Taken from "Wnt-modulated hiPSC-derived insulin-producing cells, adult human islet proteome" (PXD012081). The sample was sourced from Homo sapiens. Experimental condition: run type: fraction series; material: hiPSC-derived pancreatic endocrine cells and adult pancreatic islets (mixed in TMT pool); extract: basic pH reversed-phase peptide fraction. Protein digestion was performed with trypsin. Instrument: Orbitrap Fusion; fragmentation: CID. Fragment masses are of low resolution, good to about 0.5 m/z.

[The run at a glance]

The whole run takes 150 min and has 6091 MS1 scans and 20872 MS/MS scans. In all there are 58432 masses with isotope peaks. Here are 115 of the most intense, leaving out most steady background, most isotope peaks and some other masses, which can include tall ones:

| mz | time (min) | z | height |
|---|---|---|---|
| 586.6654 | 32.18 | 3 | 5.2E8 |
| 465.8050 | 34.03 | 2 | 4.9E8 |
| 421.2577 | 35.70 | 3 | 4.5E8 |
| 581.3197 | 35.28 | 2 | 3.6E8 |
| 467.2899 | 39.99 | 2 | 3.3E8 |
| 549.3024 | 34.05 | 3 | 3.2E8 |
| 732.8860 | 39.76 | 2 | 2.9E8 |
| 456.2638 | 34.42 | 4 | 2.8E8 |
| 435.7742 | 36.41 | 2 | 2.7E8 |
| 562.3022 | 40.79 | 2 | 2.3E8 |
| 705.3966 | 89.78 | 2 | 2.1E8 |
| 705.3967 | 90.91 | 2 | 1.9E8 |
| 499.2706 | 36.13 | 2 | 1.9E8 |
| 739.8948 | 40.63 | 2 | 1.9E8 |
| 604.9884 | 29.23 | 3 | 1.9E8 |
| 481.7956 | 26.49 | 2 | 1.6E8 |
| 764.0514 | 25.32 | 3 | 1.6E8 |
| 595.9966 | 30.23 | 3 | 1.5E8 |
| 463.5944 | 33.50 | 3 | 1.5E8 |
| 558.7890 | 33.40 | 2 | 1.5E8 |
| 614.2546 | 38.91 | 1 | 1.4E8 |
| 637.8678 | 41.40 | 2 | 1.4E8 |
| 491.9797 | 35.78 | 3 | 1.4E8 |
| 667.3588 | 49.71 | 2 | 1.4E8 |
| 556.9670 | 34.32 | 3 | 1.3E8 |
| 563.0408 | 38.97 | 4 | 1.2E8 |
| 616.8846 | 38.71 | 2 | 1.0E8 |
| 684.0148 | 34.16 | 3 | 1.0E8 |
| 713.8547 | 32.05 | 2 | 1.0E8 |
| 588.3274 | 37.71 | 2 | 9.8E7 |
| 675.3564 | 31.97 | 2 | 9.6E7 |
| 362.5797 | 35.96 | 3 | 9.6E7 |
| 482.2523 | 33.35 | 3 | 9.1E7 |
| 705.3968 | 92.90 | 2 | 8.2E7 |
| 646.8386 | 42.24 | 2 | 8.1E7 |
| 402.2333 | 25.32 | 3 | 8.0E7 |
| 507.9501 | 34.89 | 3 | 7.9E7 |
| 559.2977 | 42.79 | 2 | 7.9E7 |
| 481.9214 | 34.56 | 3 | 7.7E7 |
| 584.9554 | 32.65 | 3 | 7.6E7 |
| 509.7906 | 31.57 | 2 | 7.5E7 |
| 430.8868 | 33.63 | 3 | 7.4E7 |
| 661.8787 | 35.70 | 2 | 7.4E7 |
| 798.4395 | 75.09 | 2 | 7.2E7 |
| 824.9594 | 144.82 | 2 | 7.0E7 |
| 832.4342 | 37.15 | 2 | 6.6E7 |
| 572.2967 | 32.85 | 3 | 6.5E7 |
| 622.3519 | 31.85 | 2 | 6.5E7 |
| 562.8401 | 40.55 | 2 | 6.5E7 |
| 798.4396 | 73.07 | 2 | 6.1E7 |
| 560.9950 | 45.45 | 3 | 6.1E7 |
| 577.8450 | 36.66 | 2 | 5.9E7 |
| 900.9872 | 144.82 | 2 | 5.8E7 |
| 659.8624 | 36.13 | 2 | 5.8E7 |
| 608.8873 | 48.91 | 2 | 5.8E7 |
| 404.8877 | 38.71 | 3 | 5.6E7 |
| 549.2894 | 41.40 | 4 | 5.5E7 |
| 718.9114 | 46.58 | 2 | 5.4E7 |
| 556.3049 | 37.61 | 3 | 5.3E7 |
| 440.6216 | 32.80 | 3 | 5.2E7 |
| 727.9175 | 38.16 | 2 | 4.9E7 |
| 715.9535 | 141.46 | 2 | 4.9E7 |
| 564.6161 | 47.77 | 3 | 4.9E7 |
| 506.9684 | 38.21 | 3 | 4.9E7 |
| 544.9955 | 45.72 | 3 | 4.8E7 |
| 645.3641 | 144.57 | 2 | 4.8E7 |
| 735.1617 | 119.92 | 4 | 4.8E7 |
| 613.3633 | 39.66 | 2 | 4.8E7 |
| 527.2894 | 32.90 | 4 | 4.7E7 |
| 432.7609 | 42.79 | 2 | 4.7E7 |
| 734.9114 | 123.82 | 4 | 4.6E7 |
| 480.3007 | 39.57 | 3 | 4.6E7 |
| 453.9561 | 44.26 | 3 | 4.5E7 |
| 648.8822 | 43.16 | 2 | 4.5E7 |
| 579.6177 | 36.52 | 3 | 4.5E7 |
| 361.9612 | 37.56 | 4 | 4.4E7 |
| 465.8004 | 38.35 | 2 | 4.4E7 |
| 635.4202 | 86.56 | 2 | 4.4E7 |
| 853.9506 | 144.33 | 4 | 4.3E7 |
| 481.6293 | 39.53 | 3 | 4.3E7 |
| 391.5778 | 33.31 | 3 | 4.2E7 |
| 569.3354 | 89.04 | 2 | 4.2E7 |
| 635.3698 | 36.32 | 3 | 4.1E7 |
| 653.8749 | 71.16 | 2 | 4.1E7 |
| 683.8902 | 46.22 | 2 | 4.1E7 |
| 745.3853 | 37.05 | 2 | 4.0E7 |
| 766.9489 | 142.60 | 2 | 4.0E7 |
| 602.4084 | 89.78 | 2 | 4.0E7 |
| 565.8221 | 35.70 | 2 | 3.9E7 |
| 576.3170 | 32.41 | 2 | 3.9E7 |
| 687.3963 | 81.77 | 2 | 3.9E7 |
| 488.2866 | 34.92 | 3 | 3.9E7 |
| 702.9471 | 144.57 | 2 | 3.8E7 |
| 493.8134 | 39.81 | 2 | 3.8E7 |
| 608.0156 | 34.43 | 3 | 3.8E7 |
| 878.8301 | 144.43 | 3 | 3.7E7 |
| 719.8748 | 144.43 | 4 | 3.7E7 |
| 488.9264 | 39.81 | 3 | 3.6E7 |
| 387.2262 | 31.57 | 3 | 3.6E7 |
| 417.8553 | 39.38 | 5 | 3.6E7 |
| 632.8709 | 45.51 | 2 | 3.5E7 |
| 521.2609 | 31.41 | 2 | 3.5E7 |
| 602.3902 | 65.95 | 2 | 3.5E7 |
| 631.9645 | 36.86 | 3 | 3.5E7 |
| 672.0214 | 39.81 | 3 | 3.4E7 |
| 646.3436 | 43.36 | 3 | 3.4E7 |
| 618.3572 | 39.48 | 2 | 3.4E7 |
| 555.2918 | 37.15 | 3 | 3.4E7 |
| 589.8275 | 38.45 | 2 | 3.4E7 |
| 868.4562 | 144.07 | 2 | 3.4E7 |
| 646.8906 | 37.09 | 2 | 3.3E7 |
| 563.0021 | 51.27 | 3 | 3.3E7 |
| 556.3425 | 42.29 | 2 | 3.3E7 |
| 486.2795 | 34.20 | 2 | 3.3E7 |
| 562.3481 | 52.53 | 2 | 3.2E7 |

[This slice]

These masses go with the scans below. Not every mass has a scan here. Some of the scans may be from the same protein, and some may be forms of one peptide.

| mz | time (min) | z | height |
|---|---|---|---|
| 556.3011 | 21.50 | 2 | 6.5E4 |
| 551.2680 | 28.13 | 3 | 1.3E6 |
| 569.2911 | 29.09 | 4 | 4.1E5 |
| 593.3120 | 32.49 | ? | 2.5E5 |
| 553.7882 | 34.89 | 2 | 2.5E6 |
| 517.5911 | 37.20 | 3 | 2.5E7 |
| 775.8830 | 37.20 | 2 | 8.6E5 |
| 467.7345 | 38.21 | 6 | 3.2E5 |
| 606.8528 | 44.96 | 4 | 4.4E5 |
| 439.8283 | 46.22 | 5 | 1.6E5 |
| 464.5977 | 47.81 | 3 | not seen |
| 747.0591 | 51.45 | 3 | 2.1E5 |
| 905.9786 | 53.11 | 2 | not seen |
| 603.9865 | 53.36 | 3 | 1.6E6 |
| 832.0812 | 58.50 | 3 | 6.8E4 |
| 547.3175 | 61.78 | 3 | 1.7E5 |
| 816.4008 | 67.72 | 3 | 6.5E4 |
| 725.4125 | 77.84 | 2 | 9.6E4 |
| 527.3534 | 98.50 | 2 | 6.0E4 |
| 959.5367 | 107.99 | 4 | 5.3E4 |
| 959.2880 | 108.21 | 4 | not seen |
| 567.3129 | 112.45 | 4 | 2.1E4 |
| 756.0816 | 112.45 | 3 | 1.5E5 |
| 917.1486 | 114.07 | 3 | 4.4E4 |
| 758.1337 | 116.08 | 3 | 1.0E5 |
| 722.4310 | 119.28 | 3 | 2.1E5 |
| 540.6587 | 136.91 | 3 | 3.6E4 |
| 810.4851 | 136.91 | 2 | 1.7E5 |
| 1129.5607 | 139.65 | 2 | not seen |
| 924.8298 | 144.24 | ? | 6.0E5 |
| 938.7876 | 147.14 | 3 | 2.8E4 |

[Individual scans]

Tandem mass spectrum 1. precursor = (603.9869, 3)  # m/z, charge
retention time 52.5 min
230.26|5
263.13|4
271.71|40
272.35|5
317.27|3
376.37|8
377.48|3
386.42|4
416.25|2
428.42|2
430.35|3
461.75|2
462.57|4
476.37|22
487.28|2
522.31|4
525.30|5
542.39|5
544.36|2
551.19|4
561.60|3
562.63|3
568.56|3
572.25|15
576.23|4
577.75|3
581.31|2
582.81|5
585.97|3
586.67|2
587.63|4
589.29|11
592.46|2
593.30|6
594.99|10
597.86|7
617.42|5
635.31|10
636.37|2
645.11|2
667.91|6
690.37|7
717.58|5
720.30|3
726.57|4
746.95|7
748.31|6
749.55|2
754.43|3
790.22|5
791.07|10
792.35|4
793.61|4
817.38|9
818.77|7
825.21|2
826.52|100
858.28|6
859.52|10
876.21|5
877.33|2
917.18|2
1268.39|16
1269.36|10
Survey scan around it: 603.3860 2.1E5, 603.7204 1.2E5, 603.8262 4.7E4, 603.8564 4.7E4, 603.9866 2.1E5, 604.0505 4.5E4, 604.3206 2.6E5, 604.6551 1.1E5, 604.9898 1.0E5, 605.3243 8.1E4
What it could be:
- [TMT6plex]-EYLLQYNDPNRR - 99%
Source protein: NADH dehydrogenase [ubiquinone] 1 beta subcomplex subunit 4 (NDUFB4, O95168)
What each peak is: 271.71 y4 2+, 522.31 b2, 542.39 y4, 635.31 b3, 636.37 b3 iso1, 726.57 y11 2+, 748.31 b4, 859.52 b5-NH3, 1268.39 b8, 1269.36 b8 iso1

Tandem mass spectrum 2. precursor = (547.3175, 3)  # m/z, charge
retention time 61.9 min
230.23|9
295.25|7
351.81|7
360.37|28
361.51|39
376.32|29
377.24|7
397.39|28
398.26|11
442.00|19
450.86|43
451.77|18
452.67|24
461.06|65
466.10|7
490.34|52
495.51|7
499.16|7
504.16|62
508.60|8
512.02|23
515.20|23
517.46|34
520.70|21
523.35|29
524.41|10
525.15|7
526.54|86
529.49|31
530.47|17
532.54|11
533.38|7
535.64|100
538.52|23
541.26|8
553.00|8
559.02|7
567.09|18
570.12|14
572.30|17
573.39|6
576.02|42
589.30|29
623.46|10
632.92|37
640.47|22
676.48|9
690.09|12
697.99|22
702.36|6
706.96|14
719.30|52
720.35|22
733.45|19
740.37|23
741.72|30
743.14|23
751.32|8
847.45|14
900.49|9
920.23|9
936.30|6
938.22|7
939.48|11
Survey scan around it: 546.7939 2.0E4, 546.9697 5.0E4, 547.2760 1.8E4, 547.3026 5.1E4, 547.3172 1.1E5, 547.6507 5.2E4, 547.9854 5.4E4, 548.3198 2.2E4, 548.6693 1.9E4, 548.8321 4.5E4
What it could be:
- [TMT6plex]-QTIM[Oxidation]TTETLK[TMT6plex] - 55%
Source protein: Dynein regulatory complex protein 9 (IQCG, Q9H095), if the peptide is right
What each peak is: 360.37 y4 2+ or b4 2+, 376.32 y1, 377.24 y1 iso1, 461.06 y6 2+ or b6 2+, 541.26 precursor-H2O 3+, 572.30 b3, 576.02 b8 2+, 632.92 b9 2+, 719.30 y4 or b4

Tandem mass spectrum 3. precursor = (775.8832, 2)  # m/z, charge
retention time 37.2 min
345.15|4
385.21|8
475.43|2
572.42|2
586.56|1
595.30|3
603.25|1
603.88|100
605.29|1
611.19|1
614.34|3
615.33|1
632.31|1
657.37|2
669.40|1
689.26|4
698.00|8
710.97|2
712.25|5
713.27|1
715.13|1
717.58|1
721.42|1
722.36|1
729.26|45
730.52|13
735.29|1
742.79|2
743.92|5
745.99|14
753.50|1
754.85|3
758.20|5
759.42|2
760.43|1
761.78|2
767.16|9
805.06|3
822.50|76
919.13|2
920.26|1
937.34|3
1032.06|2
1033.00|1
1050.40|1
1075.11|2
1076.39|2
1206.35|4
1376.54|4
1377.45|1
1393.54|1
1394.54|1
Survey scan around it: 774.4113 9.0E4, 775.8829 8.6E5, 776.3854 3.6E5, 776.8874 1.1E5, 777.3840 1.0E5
What it could be:
- [TMT6plex]-DIRDPNFC[Carbamidomethyl]ER - 99%
Source protein: Laminin subunit beta-1 (LAMB1, P07942)
What each peak is: 345.15 b1, 603.88 y9 2+, 614.34 b3, 615.33 b3 iso1, 712.25 b4-NH3, 713.27 b4-NH3 iso1, 729.26 b4, 767.16 precursor-H2O 2+, 822.50 y6, 937.34 y7, 1076.39 y8-NH3, 1206.35 y9, 1376.54 b9, 1377.45 b9 iso1

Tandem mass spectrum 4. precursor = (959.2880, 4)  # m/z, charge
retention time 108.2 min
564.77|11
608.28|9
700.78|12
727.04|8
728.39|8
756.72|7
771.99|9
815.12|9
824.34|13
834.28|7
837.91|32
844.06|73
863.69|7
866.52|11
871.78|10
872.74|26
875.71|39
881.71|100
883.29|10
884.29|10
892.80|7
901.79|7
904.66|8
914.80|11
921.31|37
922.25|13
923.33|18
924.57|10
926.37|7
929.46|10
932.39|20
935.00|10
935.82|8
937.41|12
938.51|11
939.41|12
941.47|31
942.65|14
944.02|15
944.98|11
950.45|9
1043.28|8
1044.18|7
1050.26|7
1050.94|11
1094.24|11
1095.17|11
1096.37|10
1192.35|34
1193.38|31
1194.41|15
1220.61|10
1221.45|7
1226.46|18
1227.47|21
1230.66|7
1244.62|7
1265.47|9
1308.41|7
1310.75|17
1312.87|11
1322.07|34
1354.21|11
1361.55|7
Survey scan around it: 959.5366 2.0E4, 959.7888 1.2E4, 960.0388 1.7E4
What it could be:
- [TMT6plex]-EGLK[TMT6plex]NQSPTEAEK[TMT6plex]PASSSLPSSPPPQLLTR - 99%
Source protein: Nuclear pore complex protein Nup88 (NUP88, Q99567)
What each peak is: 564.77 b6 2+, 608.28 b7 2+, 756.72 b15 3+, 771.99 b10 2+, 824.34 y7, 844.06 b18 3+, 871.78 b12 2+, 881.71 b19 3+, 921.31 y8, 922.25 y8 iso1, 1192.35 y11, 1193.38 y11 iso1, 1265.47 b18 2+, 1322.07 b19 2+

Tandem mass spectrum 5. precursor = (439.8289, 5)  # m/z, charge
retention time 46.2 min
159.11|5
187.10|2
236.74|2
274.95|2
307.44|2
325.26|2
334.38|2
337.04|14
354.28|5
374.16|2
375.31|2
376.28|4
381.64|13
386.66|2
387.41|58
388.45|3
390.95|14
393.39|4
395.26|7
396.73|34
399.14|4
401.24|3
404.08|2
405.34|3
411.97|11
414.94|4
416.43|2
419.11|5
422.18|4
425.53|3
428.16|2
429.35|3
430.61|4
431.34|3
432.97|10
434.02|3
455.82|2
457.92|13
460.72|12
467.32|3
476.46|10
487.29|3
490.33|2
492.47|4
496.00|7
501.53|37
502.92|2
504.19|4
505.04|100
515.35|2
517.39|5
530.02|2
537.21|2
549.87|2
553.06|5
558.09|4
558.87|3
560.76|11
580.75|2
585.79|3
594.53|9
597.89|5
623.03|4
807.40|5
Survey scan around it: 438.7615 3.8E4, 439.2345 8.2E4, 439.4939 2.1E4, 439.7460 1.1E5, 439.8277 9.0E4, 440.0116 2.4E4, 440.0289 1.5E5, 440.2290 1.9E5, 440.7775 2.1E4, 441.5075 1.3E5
What it could be:
- [TMT6plex]-WRVENSWGEDHGHK[TMT6plex] - 95%
Source protein: Bleomycin hydrolase (BLMH, Q13867)
What each peak is: 159.11 W immonium, 337.04 y7 3+, 376.28 y1, 411.97 y5 2+, 457.92 b5 2+, 476.46 y6 2+, 501.53 b6 2+, 505.04 y7 2+, 594.53 b7 2+, 597.89 y8 2+, 623.03 b8 2+

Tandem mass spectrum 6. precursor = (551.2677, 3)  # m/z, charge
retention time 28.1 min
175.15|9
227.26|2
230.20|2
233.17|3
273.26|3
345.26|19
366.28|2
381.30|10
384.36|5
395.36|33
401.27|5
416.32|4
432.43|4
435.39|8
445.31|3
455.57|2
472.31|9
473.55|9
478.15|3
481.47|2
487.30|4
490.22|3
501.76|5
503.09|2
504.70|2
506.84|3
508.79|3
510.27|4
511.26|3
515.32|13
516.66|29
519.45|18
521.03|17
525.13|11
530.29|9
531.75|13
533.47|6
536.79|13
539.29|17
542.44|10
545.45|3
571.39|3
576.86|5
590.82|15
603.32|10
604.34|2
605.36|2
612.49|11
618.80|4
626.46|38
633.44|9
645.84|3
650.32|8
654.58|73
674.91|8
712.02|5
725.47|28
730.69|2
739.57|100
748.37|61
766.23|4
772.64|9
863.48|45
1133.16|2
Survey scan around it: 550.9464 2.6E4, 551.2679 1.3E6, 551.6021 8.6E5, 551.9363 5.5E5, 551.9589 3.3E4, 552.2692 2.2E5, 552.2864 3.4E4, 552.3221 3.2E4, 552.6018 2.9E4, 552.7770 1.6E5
What it could be:
- [TMT6plex]-DAGC[Carbamidomethyl]RPYMAPER - 99%
Source protein: Dual specificity mitogen-activated protein kinase kinase 4 (MAP2K4, P45985)
What each peak is: 175.15 y1, 345.26 b1, 395.36 b5 2+, 401.27 y3, 416.32 b2, 432.43 y7 2+, 445.31 a3, 472.31 y4, 510.27 y8 2+, 525.13 b7 2+, 603.32 y5, 604.34 y5 iso1, 605.36 a4, 618.80 y10 2+, 626.46 b9 2+, 633.44 b4, 654.58 y11 2+, 674.91 b10 2+, 739.57 b11 2+, 863.48 y7

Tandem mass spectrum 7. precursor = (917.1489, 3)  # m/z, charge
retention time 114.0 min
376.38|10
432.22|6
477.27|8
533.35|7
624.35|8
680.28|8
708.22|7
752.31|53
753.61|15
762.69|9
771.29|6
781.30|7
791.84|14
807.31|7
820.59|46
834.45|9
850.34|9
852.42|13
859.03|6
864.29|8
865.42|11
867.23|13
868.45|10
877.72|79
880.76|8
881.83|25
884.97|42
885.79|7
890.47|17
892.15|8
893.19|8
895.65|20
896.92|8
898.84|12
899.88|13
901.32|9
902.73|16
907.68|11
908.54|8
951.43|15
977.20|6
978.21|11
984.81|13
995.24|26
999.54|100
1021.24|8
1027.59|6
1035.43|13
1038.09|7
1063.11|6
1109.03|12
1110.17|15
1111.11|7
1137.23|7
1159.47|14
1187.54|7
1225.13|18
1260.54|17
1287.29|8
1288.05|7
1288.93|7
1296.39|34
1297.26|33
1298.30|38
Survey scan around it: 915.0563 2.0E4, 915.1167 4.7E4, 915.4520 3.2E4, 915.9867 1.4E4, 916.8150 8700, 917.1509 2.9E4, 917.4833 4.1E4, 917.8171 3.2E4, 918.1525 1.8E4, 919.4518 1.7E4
What it could be:
- [TMT6plex]-AMTFTAVSEK[TMT6plex]DDQDGAFTK[TMT6plex] - 99%
Source protein: Bleomycin hydrolase (BLMH, Q13867)
What each peak is: 432.22 b2, 477.27 y2, 624.35 y3, 680.28 b4, 752.31 y5, 762.69 b10 2+, 781.30 b5, 791.84 y10 2+, 820.59 b11 2+, 852.42 b6, 867.23 y6, 877.72 b12 2+, 899.88 y12 2+, 951.43 b7, 977.20 y7-H2O, 978.21 y7-NH3, 984.81 y14 2+, 995.24 y7, 999.54 b14 2+, 1035.43 y15 2+, 1109.03 y16 2+, 1110.17 y8, 1111.11 y8 iso1, 1159.47 y17 2+, 1187.54 b18 2+, 1225.13 y18 2+

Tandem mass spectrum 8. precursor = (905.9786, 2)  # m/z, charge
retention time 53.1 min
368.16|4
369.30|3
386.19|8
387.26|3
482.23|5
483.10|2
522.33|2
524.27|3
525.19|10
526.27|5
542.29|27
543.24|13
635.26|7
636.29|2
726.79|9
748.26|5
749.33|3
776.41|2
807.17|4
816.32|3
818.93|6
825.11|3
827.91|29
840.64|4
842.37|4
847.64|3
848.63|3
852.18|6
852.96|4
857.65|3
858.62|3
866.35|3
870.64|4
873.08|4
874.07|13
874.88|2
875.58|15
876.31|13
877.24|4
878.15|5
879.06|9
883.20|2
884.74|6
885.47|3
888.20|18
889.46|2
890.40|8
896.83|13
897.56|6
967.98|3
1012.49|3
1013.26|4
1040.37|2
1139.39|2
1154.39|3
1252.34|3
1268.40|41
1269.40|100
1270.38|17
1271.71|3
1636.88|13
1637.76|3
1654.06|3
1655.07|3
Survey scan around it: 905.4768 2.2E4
What it could be:
- [TMT6plex]-EYLLQYNDPNRR picked at isotope +1 - 85%
- [TMT6plex]-EYLLQ[Deamidated]YNDPNRR - 10%
The 1 Da shift has two readings: isotope or deamidation.
Source protein: NADH dehydrogenase [ubiquinone] 1 beta subcomplex subunit 4 (NDUFB4, O95168)
What each peak is for the first candidate: 386.19 y6 2+, 522.33 b2, 524.27 y4-H2O, 525.19 y4-NH3, 542.29 y4, 635.26 b3, 636.29 b3 iso1, 726.79 y11 2+, 748.26 b4, 749.33 b4 iso1, 876.31 b5, 877.24 b5 iso1, 1268.40 b8

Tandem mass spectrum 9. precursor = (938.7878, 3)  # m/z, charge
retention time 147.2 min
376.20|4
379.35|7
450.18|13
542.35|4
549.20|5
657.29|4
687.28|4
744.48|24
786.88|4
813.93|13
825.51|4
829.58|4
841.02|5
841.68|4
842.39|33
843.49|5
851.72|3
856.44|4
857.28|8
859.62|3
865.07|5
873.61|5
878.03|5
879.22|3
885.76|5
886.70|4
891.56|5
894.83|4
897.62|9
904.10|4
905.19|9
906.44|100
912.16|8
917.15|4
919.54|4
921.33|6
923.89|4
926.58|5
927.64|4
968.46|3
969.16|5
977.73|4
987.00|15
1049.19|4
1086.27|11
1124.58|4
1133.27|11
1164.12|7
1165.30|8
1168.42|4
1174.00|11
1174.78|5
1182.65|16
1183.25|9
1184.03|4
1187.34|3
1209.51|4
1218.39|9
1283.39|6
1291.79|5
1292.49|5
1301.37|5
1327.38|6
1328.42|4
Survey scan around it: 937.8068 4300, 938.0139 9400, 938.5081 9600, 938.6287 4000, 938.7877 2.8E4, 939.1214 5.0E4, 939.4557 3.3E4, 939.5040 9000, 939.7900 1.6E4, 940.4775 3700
What it could be:
- [TMT6plex]-NVVDGQPFTNWYDNGSNQVAFGR - 99%
Source protein: Pancreatic alpha-amylase (AMY2A, P04746) (or a close relative)
What each peak is: 450.18 y4, 542.35 b3, 549.20 y5, 657.29 b4, 744.48 b11 2+, 842.39 b6, 843.49 b6 iso1, 921.33 b7-H2O, 987.00 y17 2+, 1086.27 b8, 1133.27 b18 2+, 1174.00 b19-H2O 2+, 1182.65 b19 2+, 1218.39 b20 2+, 1327.38 y12, 1328.42 y12 iso1

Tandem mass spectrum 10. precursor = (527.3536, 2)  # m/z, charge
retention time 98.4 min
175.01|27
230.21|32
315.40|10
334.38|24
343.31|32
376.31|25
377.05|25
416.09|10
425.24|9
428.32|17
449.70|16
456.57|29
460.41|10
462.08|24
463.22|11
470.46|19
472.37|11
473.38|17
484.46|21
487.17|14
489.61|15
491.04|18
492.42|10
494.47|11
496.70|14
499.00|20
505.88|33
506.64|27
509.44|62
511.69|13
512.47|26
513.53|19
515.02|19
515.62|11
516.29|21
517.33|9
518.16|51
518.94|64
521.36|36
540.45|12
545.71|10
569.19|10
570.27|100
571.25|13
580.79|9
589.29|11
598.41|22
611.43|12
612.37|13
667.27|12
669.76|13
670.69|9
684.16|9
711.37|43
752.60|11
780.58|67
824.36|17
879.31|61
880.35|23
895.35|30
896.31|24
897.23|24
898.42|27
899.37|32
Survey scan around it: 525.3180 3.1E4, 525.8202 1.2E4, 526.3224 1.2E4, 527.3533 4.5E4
What it could be:
- [TMT6plex]-LLNPLVR - 98%
Source protein: Serine/threonine-protein kinase WNK2 (WNK2, Q9Y3S1)
What each peak is: 175.01 y1, 343.31 b1, 428.32 a2, 518.16 precursor-H2O 2+, 570.27 b3, 571.25 b3 iso1, 598.41 y5, 667.27 b4, 711.37 y6, 780.58 b5, 879.31 b6, 880.35 b6 iso1

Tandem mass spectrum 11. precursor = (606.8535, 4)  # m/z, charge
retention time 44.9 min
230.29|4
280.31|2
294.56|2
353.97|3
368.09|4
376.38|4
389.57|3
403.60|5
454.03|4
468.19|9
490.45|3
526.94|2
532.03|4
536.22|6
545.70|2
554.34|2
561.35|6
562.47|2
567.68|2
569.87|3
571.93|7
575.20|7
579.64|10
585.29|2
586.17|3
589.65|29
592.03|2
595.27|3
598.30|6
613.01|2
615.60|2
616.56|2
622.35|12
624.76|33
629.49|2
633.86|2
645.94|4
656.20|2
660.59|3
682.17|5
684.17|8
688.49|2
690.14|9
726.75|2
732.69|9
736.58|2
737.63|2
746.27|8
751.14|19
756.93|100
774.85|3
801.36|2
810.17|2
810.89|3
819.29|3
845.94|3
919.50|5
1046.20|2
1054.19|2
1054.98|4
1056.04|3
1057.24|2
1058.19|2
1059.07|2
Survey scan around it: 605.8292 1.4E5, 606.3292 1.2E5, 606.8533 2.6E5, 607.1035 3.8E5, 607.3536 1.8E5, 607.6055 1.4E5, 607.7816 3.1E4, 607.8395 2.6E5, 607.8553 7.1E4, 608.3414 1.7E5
What it could be:
- [TMT6plex]-K[TMT6plex]FAEQDAK[TMT6plex]EEANK[TMT6plex] - 99%
Source protein: Peptidyl-prolyl cis-trans isomerase FKBP5 (FKBP5, Q13451)
What each peak is: 376.38 y1, 468.19 b4 2+, 490.45 y2, 561.35 y3, 562.47 y3 iso1, 589.65 b6 2+, 622.35 b10 3+, 624.76 b7 2+ or y7 2+, 690.14 y4, 845.94 y11 2+, 919.50 y12 2+

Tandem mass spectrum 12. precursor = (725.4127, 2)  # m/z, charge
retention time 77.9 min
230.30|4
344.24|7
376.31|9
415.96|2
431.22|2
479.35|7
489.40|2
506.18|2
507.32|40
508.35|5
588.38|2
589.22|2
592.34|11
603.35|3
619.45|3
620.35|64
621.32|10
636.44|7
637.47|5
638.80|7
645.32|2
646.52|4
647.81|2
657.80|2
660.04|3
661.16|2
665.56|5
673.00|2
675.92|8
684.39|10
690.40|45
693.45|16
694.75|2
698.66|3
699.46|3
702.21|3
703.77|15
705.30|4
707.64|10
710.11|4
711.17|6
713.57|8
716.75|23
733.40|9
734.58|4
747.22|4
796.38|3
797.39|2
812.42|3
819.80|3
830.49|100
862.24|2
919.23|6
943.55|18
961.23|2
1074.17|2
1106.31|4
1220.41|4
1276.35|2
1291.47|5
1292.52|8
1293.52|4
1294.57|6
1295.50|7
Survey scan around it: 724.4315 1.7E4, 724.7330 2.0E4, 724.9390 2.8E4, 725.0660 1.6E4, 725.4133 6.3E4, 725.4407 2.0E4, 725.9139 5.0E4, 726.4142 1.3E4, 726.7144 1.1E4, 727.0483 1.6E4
What it could be:
- [TMT6plex]-NYLPPEMK[TMT6plex] - 99%
Source protein: Sister chromatid cohesion protein PDS5 homolog B (PDS5B, Q9NTI5)
What each peak is: 344.24 b1, 376.31 y1, 479.35 a2, 507.32 y2 or b2, 592.34 a3, 603.35 b3-NH3, 619.45 y3-NH3, 620.35 b3, 621.32 b3 iso1, 636.44 y3, 716.75 precursor-H2O 2+, 733.40 y4, 734.58 y4 iso1, 796.38 b5-H2O, 812.42 y5-H2O, 830.49 y5, 943.55 y6 or b6

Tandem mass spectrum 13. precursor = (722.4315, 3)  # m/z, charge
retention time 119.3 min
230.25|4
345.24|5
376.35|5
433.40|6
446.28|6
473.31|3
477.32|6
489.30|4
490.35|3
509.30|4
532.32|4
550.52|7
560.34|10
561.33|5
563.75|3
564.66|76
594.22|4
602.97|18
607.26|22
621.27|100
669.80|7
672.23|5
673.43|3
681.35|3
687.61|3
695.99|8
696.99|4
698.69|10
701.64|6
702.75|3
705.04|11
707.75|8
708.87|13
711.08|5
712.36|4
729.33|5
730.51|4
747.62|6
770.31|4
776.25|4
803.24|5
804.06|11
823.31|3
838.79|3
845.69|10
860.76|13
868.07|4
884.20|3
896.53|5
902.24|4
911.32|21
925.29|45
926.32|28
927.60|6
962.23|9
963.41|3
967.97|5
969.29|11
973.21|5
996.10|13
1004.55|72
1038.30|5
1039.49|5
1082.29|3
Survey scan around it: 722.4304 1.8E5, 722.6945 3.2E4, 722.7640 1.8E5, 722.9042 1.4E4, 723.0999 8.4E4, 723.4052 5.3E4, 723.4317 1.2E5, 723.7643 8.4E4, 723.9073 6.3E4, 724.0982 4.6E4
What it could be:
- [TMT6plex]-DSGAPIK[TMT6plex]IPVGPETLGR - 99%
Source protein: ATP synthase F(1) complex subunit beta, mitochondrial (ATP5F1B, P06576)
What each peak is: 446.28 y4, 489.30 b3, 560.34 b4, 561.33 b4 iso1, 564.66 b7 2+, 621.27 b8 2+, 672.23 y6, 698.69 y11 2+, 712.36 y7-NH3, 729.33 y7, 747.62 b11 2+, 770.31 b6, 860.76 b13 2+, 911.32 y16 2+ or b14 2+, 925.29 y9, 926.32 y9 iso1, 996.10 b16 2+

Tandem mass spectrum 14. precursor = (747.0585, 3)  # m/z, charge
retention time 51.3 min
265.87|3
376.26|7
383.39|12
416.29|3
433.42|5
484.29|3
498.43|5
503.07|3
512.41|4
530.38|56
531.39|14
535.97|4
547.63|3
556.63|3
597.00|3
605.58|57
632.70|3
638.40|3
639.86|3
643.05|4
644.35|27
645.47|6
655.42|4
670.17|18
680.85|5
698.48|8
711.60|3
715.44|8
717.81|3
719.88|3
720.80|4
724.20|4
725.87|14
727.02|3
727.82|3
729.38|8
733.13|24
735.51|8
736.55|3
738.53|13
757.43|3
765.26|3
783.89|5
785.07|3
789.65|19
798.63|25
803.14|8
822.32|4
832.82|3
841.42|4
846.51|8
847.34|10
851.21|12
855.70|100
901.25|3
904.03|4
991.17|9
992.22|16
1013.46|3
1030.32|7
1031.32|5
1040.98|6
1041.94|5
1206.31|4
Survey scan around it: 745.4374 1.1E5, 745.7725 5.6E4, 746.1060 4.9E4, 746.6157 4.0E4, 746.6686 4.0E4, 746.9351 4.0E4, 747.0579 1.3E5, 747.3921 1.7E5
What it could be:
- [TMT6plex]-TRYDTEVDEGSLNPGK[TMT6plex] - 99%
Source protein: Hexokinase HKDC1 (HKDC1, Q2TB90)
What each peak is: 376.26 y1, 383.39 b4 2+, 416.29 y2-NH3, 433.42 y2, 530.38 y3, 531.39 y3 iso1, 605.58 b8 2+, 644.35 y4, 645.47 y4 iso1, 670.17 b9 2+, 698.48 b10 2+, 757.43 y5, 765.26 b4, 789.65 b12-H2O 2+, 798.63 b12 2+, 855.70 b13 2+, 904.03 b14 2+

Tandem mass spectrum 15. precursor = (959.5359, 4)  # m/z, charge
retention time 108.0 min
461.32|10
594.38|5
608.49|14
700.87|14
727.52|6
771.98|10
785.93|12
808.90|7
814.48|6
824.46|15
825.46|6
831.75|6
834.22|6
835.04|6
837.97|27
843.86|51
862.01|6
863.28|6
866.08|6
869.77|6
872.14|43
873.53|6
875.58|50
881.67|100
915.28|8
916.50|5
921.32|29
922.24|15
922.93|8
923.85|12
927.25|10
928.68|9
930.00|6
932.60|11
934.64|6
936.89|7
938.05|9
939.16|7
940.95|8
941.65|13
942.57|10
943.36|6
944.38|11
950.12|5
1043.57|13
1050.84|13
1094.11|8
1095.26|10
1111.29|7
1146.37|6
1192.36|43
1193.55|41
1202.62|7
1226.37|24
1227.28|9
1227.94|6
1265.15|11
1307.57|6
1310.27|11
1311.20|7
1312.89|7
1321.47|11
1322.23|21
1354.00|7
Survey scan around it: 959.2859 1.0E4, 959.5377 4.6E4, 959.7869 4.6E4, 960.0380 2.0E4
What it could be:
- [TMT6plex]-EGLK[TMT6plex]NQSPTEAEK[TMT6plex]PASSSLPSSPPPQLLTR picked at isotope +1 - 98%
Source protein: Nuclear pore complex protein Nup88 (NUP88, Q99567)
What each peak is: 461.32 y8 2+, 608.49 b7 2+, 771.98 b10 2+, 785.93 b16 3+, 824.46 y7, 825.46 y7 iso1, 843.86 b18 3+, 872.14 b12 2+, 881.67 b19 3+, 921.32 y8, 922.24 y8 iso1, 1095.26 y10, 1192.36 y11, 1193.55 y11 iso1, 1265.15 b18 2+, 1310.27 y23 2+, 1321.47 b19 2+

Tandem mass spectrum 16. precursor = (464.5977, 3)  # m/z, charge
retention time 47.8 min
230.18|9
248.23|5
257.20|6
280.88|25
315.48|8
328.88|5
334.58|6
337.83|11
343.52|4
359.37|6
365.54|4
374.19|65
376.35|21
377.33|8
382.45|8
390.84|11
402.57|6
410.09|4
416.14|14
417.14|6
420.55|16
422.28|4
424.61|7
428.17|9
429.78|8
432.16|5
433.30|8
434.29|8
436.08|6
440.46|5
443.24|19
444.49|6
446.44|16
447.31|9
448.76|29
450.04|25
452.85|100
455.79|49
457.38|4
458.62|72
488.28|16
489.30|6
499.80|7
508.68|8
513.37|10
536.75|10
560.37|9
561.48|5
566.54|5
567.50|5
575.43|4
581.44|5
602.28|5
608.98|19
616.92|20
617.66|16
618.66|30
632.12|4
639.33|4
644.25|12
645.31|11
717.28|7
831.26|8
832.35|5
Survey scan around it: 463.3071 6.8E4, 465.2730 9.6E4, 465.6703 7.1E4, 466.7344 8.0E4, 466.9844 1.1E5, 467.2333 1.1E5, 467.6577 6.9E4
What it could be:
- [TMT6plex]-MSIRNWVTR - 40%
- [TMT6plex]-MQLDNPSK[TMT6plex] picked at isotope +1 - 5%
Another sequence also explains some of the peaks.
Source protein: Denticleless protein homolog (DTL, Q9NZJ0), if the peptide is right
What each peak is for the first candidate: 359.37 b4 2+, 416.14 y6 2+ or b5 2+, 458.62 precursor-H2O 3+, 717.28 b4

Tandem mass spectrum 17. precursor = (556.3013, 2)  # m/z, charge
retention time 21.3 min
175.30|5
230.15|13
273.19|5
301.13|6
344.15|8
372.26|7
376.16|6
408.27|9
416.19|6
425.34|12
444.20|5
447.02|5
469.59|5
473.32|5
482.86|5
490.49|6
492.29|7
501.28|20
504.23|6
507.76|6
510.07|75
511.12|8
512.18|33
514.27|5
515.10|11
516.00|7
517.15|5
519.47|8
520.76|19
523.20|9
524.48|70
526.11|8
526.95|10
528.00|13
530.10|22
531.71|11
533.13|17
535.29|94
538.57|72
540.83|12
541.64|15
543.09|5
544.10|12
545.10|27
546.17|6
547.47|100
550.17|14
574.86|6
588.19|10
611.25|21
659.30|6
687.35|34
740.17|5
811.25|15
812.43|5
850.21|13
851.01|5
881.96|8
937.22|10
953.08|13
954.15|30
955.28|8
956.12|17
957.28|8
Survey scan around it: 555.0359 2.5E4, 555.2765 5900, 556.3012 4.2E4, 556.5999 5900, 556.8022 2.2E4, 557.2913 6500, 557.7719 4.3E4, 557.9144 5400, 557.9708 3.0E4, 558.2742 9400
What it could be:
- [TMT6plex]-AAESVYSR - 99%
Source protein: V-type proton ATPase 116 kDa subunit a 2 (ATP6V0A2, Q9Y487)
What each peak is: 273.19 a1, 301.13 b1, 344.15 a2, 372.26 b2, 425.34 y3, 473.32 a3, 501.28 b3, 524.48 y4, 547.47 precursor-H2O 2+, 588.19 b4, 611.25 y5, 687.35 b5, 811.25 y7, 812.43 y7 iso1

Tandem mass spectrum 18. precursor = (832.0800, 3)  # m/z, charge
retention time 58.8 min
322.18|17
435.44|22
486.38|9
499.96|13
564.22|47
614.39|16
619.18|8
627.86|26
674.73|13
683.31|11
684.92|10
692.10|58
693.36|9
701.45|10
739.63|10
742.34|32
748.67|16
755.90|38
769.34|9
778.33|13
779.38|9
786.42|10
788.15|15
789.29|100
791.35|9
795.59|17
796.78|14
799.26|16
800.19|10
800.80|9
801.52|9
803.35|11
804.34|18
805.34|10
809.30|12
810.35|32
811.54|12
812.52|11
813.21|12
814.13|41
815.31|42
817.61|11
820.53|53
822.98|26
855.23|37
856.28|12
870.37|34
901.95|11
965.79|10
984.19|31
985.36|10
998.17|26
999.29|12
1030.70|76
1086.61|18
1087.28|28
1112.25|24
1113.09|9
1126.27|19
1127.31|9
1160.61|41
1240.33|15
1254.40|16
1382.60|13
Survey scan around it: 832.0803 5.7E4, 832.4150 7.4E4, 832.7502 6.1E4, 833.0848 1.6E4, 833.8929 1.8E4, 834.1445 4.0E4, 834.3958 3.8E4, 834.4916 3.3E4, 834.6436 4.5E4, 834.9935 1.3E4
What it could be:
- [TMT6plex]-QQQQQQQQQQEYQELFR - 99%
Source protein: Serine/threonine-protein kinase SIK3 (SIK3, Q9Y2K2)
What each peak is: 322.18 y2, 564.22 y4, 627.86 b8 2+, 684.92 y10 2+, 692.10 y5, 742.34 b4, 748.67 y11 2+, 755.90 b10 2+, 813.21 y12 2+, 820.53 b11 2+, 855.23 y6, 856.28 y6 iso1, 870.37 b5, 901.95 b12 2+, 965.79 b13 2+, 984.19 y7, 985.36 y7 iso1, 998.17 b6, 999.29 b6 iso1, 1030.70 b14 2+, 1087.28 b15 2+, 1112.25 y8, 1113.09 y8 iso1, 1126.27 b7, 1127.31 b7 iso1, 1160.61 b16 2+, 1240.33 y9, 1254.40 b8, 1382.60 b9

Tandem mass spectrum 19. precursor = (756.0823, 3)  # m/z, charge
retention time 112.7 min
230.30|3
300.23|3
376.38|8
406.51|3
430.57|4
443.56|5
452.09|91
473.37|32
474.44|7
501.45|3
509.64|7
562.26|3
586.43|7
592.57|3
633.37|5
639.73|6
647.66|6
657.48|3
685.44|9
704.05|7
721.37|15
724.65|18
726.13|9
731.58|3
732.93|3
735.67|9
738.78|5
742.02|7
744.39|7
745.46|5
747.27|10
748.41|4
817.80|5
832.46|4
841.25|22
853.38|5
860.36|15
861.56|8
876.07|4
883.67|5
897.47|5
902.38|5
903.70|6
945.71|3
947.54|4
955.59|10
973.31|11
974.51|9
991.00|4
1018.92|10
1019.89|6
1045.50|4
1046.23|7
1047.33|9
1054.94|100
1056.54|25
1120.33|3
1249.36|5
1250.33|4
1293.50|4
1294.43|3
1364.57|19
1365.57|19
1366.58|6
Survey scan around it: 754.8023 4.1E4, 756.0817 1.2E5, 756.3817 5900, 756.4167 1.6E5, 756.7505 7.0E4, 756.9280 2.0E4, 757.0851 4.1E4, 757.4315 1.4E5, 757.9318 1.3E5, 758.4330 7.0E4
What it could be:
- [TMT6plex]-GSSTANLIFEDC[Carbamidomethyl]RIPK[TMT6plex] - 99%
Source protein: Short-chain specific acyl-CoA dehydrogenase, mitochondrial (ACADS, P16219)
What each peak is: 376.38 y1, 452.09 y5 2+, 473.37 y2, 474.44 y2 iso1, 562.26 b4, 586.43 y3, 633.37 b5, 704.05 y9 2+, 747.27 b6, 748.41 b6 iso1, 841.25 b13 2+, 860.36 b7, 897.47 b14 2+, 902.38 y5, 973.31 b8, 1293.50 y8, 1294.43 y8 iso1, 1364.57 b11, 1365.57 b11 iso1

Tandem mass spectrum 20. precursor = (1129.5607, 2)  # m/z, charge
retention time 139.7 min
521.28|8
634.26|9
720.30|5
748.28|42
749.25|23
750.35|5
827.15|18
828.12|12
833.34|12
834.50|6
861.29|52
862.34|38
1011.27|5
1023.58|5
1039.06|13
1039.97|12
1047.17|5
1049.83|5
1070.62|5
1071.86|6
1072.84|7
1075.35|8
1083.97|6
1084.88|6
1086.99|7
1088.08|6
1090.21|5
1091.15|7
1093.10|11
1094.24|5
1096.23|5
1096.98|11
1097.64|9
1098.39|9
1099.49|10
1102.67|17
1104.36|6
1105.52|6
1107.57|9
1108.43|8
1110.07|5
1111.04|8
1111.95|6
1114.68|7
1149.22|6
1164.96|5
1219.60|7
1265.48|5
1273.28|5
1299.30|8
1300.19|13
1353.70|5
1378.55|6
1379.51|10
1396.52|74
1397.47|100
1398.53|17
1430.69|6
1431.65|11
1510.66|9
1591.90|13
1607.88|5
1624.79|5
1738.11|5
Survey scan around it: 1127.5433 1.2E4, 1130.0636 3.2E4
What it could be: none found

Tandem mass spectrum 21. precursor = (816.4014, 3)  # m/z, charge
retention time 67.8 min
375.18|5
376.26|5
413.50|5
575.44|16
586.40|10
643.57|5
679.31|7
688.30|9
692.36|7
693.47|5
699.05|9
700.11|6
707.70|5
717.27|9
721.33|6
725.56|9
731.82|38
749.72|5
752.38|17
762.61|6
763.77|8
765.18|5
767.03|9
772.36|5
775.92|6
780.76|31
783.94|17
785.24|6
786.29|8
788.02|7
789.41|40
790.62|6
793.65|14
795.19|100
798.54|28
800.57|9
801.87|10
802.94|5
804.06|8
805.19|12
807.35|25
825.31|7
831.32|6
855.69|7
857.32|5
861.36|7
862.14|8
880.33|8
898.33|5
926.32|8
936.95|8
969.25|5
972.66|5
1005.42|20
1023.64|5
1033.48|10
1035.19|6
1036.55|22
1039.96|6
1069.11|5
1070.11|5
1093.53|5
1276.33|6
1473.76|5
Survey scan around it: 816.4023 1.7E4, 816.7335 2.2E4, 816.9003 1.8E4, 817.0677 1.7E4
What it could be:
- [TMT6plex]-QM[Oxidation]VQVSDQDMNTHLAEISR - 99%
Source protein: Plexin-B2 (PLXNB2, O15031)
What each peak is: 375.18 y3, 575.44 y5, 586.40 y10 2+, 688.30 y6, 699.05 y12-H2O 2+, 752.38 b11-H2O 2+, 807.35 y7-H2O, 825.31 y7, 831.32 b5, 880.33 b13 2+, 926.32 y8, 936.95 b14 2+, 1005.42 a7, 1033.48 b7, 1093.53 b17 2+

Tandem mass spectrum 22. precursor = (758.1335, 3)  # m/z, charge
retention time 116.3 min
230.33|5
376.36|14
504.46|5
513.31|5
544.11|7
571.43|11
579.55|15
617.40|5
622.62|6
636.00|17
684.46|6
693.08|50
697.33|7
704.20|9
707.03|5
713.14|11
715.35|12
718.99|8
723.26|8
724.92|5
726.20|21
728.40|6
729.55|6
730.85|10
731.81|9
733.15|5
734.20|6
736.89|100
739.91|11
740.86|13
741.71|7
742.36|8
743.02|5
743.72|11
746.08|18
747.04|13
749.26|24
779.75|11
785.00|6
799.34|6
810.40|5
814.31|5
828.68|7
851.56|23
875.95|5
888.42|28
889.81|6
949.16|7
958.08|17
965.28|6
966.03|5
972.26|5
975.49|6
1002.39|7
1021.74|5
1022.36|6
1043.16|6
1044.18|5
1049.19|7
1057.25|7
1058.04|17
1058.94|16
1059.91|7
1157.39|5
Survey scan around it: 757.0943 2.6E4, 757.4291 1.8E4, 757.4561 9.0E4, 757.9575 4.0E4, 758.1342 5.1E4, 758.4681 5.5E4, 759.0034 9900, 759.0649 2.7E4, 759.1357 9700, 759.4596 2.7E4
What it could be:
- [TMT6plex]-IIDK[TMT6plex]TQLNPSSLQK[TMT6plex] - 99%
Source protein: MAP/microtubule affinity-regulating kinase 4 (MARK4, Q96L34)
What each peak is: 376.36 y1, 504.46 y2, 571.43 b3, 579.55 b6 2+, 617.40 y3, 622.62 y9 2+, 636.00 b7 2+, 693.08 b8 2+, 704.20 y4, 785.00 b10 2+, 828.68 b11 2+, 851.56 y11 2+, 888.42 y6, 949.16 b13 2+

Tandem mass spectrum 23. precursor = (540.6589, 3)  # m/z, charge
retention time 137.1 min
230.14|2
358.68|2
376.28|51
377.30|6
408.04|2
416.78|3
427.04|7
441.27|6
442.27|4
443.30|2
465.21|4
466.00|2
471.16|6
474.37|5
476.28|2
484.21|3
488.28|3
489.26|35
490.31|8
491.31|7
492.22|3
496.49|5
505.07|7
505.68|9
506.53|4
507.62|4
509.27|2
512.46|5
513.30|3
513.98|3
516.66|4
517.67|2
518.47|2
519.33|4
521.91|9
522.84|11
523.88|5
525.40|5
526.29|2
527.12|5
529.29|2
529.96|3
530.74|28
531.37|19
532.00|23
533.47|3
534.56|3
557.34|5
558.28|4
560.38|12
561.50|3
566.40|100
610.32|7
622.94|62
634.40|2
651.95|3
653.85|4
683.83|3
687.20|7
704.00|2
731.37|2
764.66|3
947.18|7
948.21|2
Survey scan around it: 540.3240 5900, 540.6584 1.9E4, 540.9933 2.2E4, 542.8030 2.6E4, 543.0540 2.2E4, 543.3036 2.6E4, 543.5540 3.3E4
What it could be:
- [TMT6plex]-VSDSLTDLALK[TMT6plex] - 99%
Source protein: Activating signal cointegrator 1 complex subunit 3 (ASCC3, Q8N3C0)
What each peak is: 376.28 y1, 377.30 y1 iso1, 489.26 y2, 490.31 y2 iso1, 521.91 b8-H2O 2+, 530.74 b8 2+, 531.37 b3, 560.38 y3, 561.50 y3 iso1, 566.40 b9 2+, 622.94 b10 2+, 731.37 b5

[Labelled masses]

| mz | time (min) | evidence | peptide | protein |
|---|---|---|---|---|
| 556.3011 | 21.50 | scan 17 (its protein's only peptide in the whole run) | [TMT6plex]-AAESVYSR | ATP6V0A2 (rests on one peptide) |
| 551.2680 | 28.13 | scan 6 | [TMT6plex]-DAGC[Carbamidomethyl]RPYMAPER | MAP2K4 |
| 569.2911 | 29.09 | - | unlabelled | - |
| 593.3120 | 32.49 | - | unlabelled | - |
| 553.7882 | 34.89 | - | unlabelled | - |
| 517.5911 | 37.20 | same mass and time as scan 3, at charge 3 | [TMT6plex]-DIRDPNFC[Carbamidomethyl]ER | LAMB1 |
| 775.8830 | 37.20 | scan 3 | [TMT6plex]-DIRDPNFC[Carbamidomethyl]ER | LAMB1 |
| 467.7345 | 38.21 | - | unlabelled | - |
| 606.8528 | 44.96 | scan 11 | [TMT6plex]-K[TMT6plex]FAEQDAK[TMT6plex]EEANK[TMT6plex] | FKBP5 |
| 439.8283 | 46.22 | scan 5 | [TMT6plex]-WRVENSWGEDHGHK[TMT6plex] | BLMH |
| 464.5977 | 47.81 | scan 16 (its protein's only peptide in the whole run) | [TMT6plex]-MSIRNWVTR (only a guess) | DTL, if the peptide is right (rests on one peptide) |
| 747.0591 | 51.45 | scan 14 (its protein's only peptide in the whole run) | [TMT6plex]-TRYDTEVDEGSLNPGK[TMT6plex] | HKDC1 (rests on one peptide) |
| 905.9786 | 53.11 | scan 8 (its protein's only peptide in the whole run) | [TMT6plex]-EYLLQYNDPNRR picked at isotope +1 | NDUFB4 (rests on one peptide) |
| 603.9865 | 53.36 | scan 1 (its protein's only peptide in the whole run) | [TMT6plex]-EYLLQYNDPNRR | NDUFB4 (rests on one peptide) |
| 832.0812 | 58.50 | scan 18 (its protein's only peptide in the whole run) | [TMT6plex]-QQQQQQQQQQEYQELFR | SIK3 (rests on one peptide) |
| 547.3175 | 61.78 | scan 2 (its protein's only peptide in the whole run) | [TMT6plex]-QTIM[Oxidation]TTETLK[TMT6plex] (uncertain) | IQCG, if the peptide is right (rests on one peptide) |
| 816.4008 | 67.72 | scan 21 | [TMT6plex]-QM[Oxidation]VQVSDQDMNTHLAEISR | PLXNB2 |
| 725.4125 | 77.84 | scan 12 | [TMT6plex]-NYLPPEMK[TMT6plex] | PDS5B |
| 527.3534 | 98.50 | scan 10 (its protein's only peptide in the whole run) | [TMT6plex]-LLNPLVR | WNK2 (rests on one peptide) |
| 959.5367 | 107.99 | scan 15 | [TMT6plex]-EGLK[TMT6plex]NQSPTEAEK[TMT6plex]PASSSLPSSPPPQLLTR picked at isotope +1 | NUP88 |
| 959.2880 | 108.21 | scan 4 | [TMT6plex]-EGLK[TMT6plex]NQSPTEAEK[TMT6plex]PASSSLPSSPPPQLLTR | NUP88 |
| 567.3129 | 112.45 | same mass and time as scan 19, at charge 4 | [TMT6plex]-GSSTANLIFEDC[Carbamidomethyl]RIPK[TMT6plex] | ACADS |
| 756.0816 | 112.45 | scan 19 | [TMT6plex]-GSSTANLIFEDC[Carbamidomethyl]RIPK[TMT6plex] | ACADS |
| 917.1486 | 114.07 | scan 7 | [TMT6plex]-AMTFTAVSEK[TMT6plex]DDQDGAFTK[TMT6plex] | BLMH |
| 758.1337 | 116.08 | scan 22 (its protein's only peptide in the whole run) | [TMT6plex]-IIDK[TMT6plex]TQLNPSSLQK[TMT6plex] | MARK4 (rests on one peptide) |
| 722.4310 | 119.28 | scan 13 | [TMT6plex]-DSGAPIK[TMT6plex]IPVGPETLGR | ATP5F1B |
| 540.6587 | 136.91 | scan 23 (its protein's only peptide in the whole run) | [TMT6plex]-VSDSLTDLALK[TMT6plex] | ASCC3 (rests on one peptide) |
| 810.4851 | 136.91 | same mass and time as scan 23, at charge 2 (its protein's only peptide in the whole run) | [TMT6plex]-VSDSLTDLALK[TMT6plex] | ASCC3 (rests on one peptide) |
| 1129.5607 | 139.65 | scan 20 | unlabelled | - |
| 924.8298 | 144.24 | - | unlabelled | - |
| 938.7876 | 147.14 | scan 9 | [TMT6plex]-NVVDGQPFTNWYDNGSNQVAFGR | AMY2A (or a close relative) |

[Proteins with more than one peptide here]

- Scans 5 and 7: 2 peptides of Bleomycin hydrolase (BLMH, Q13867). These scans cover residues 373-405 of its 455 residues.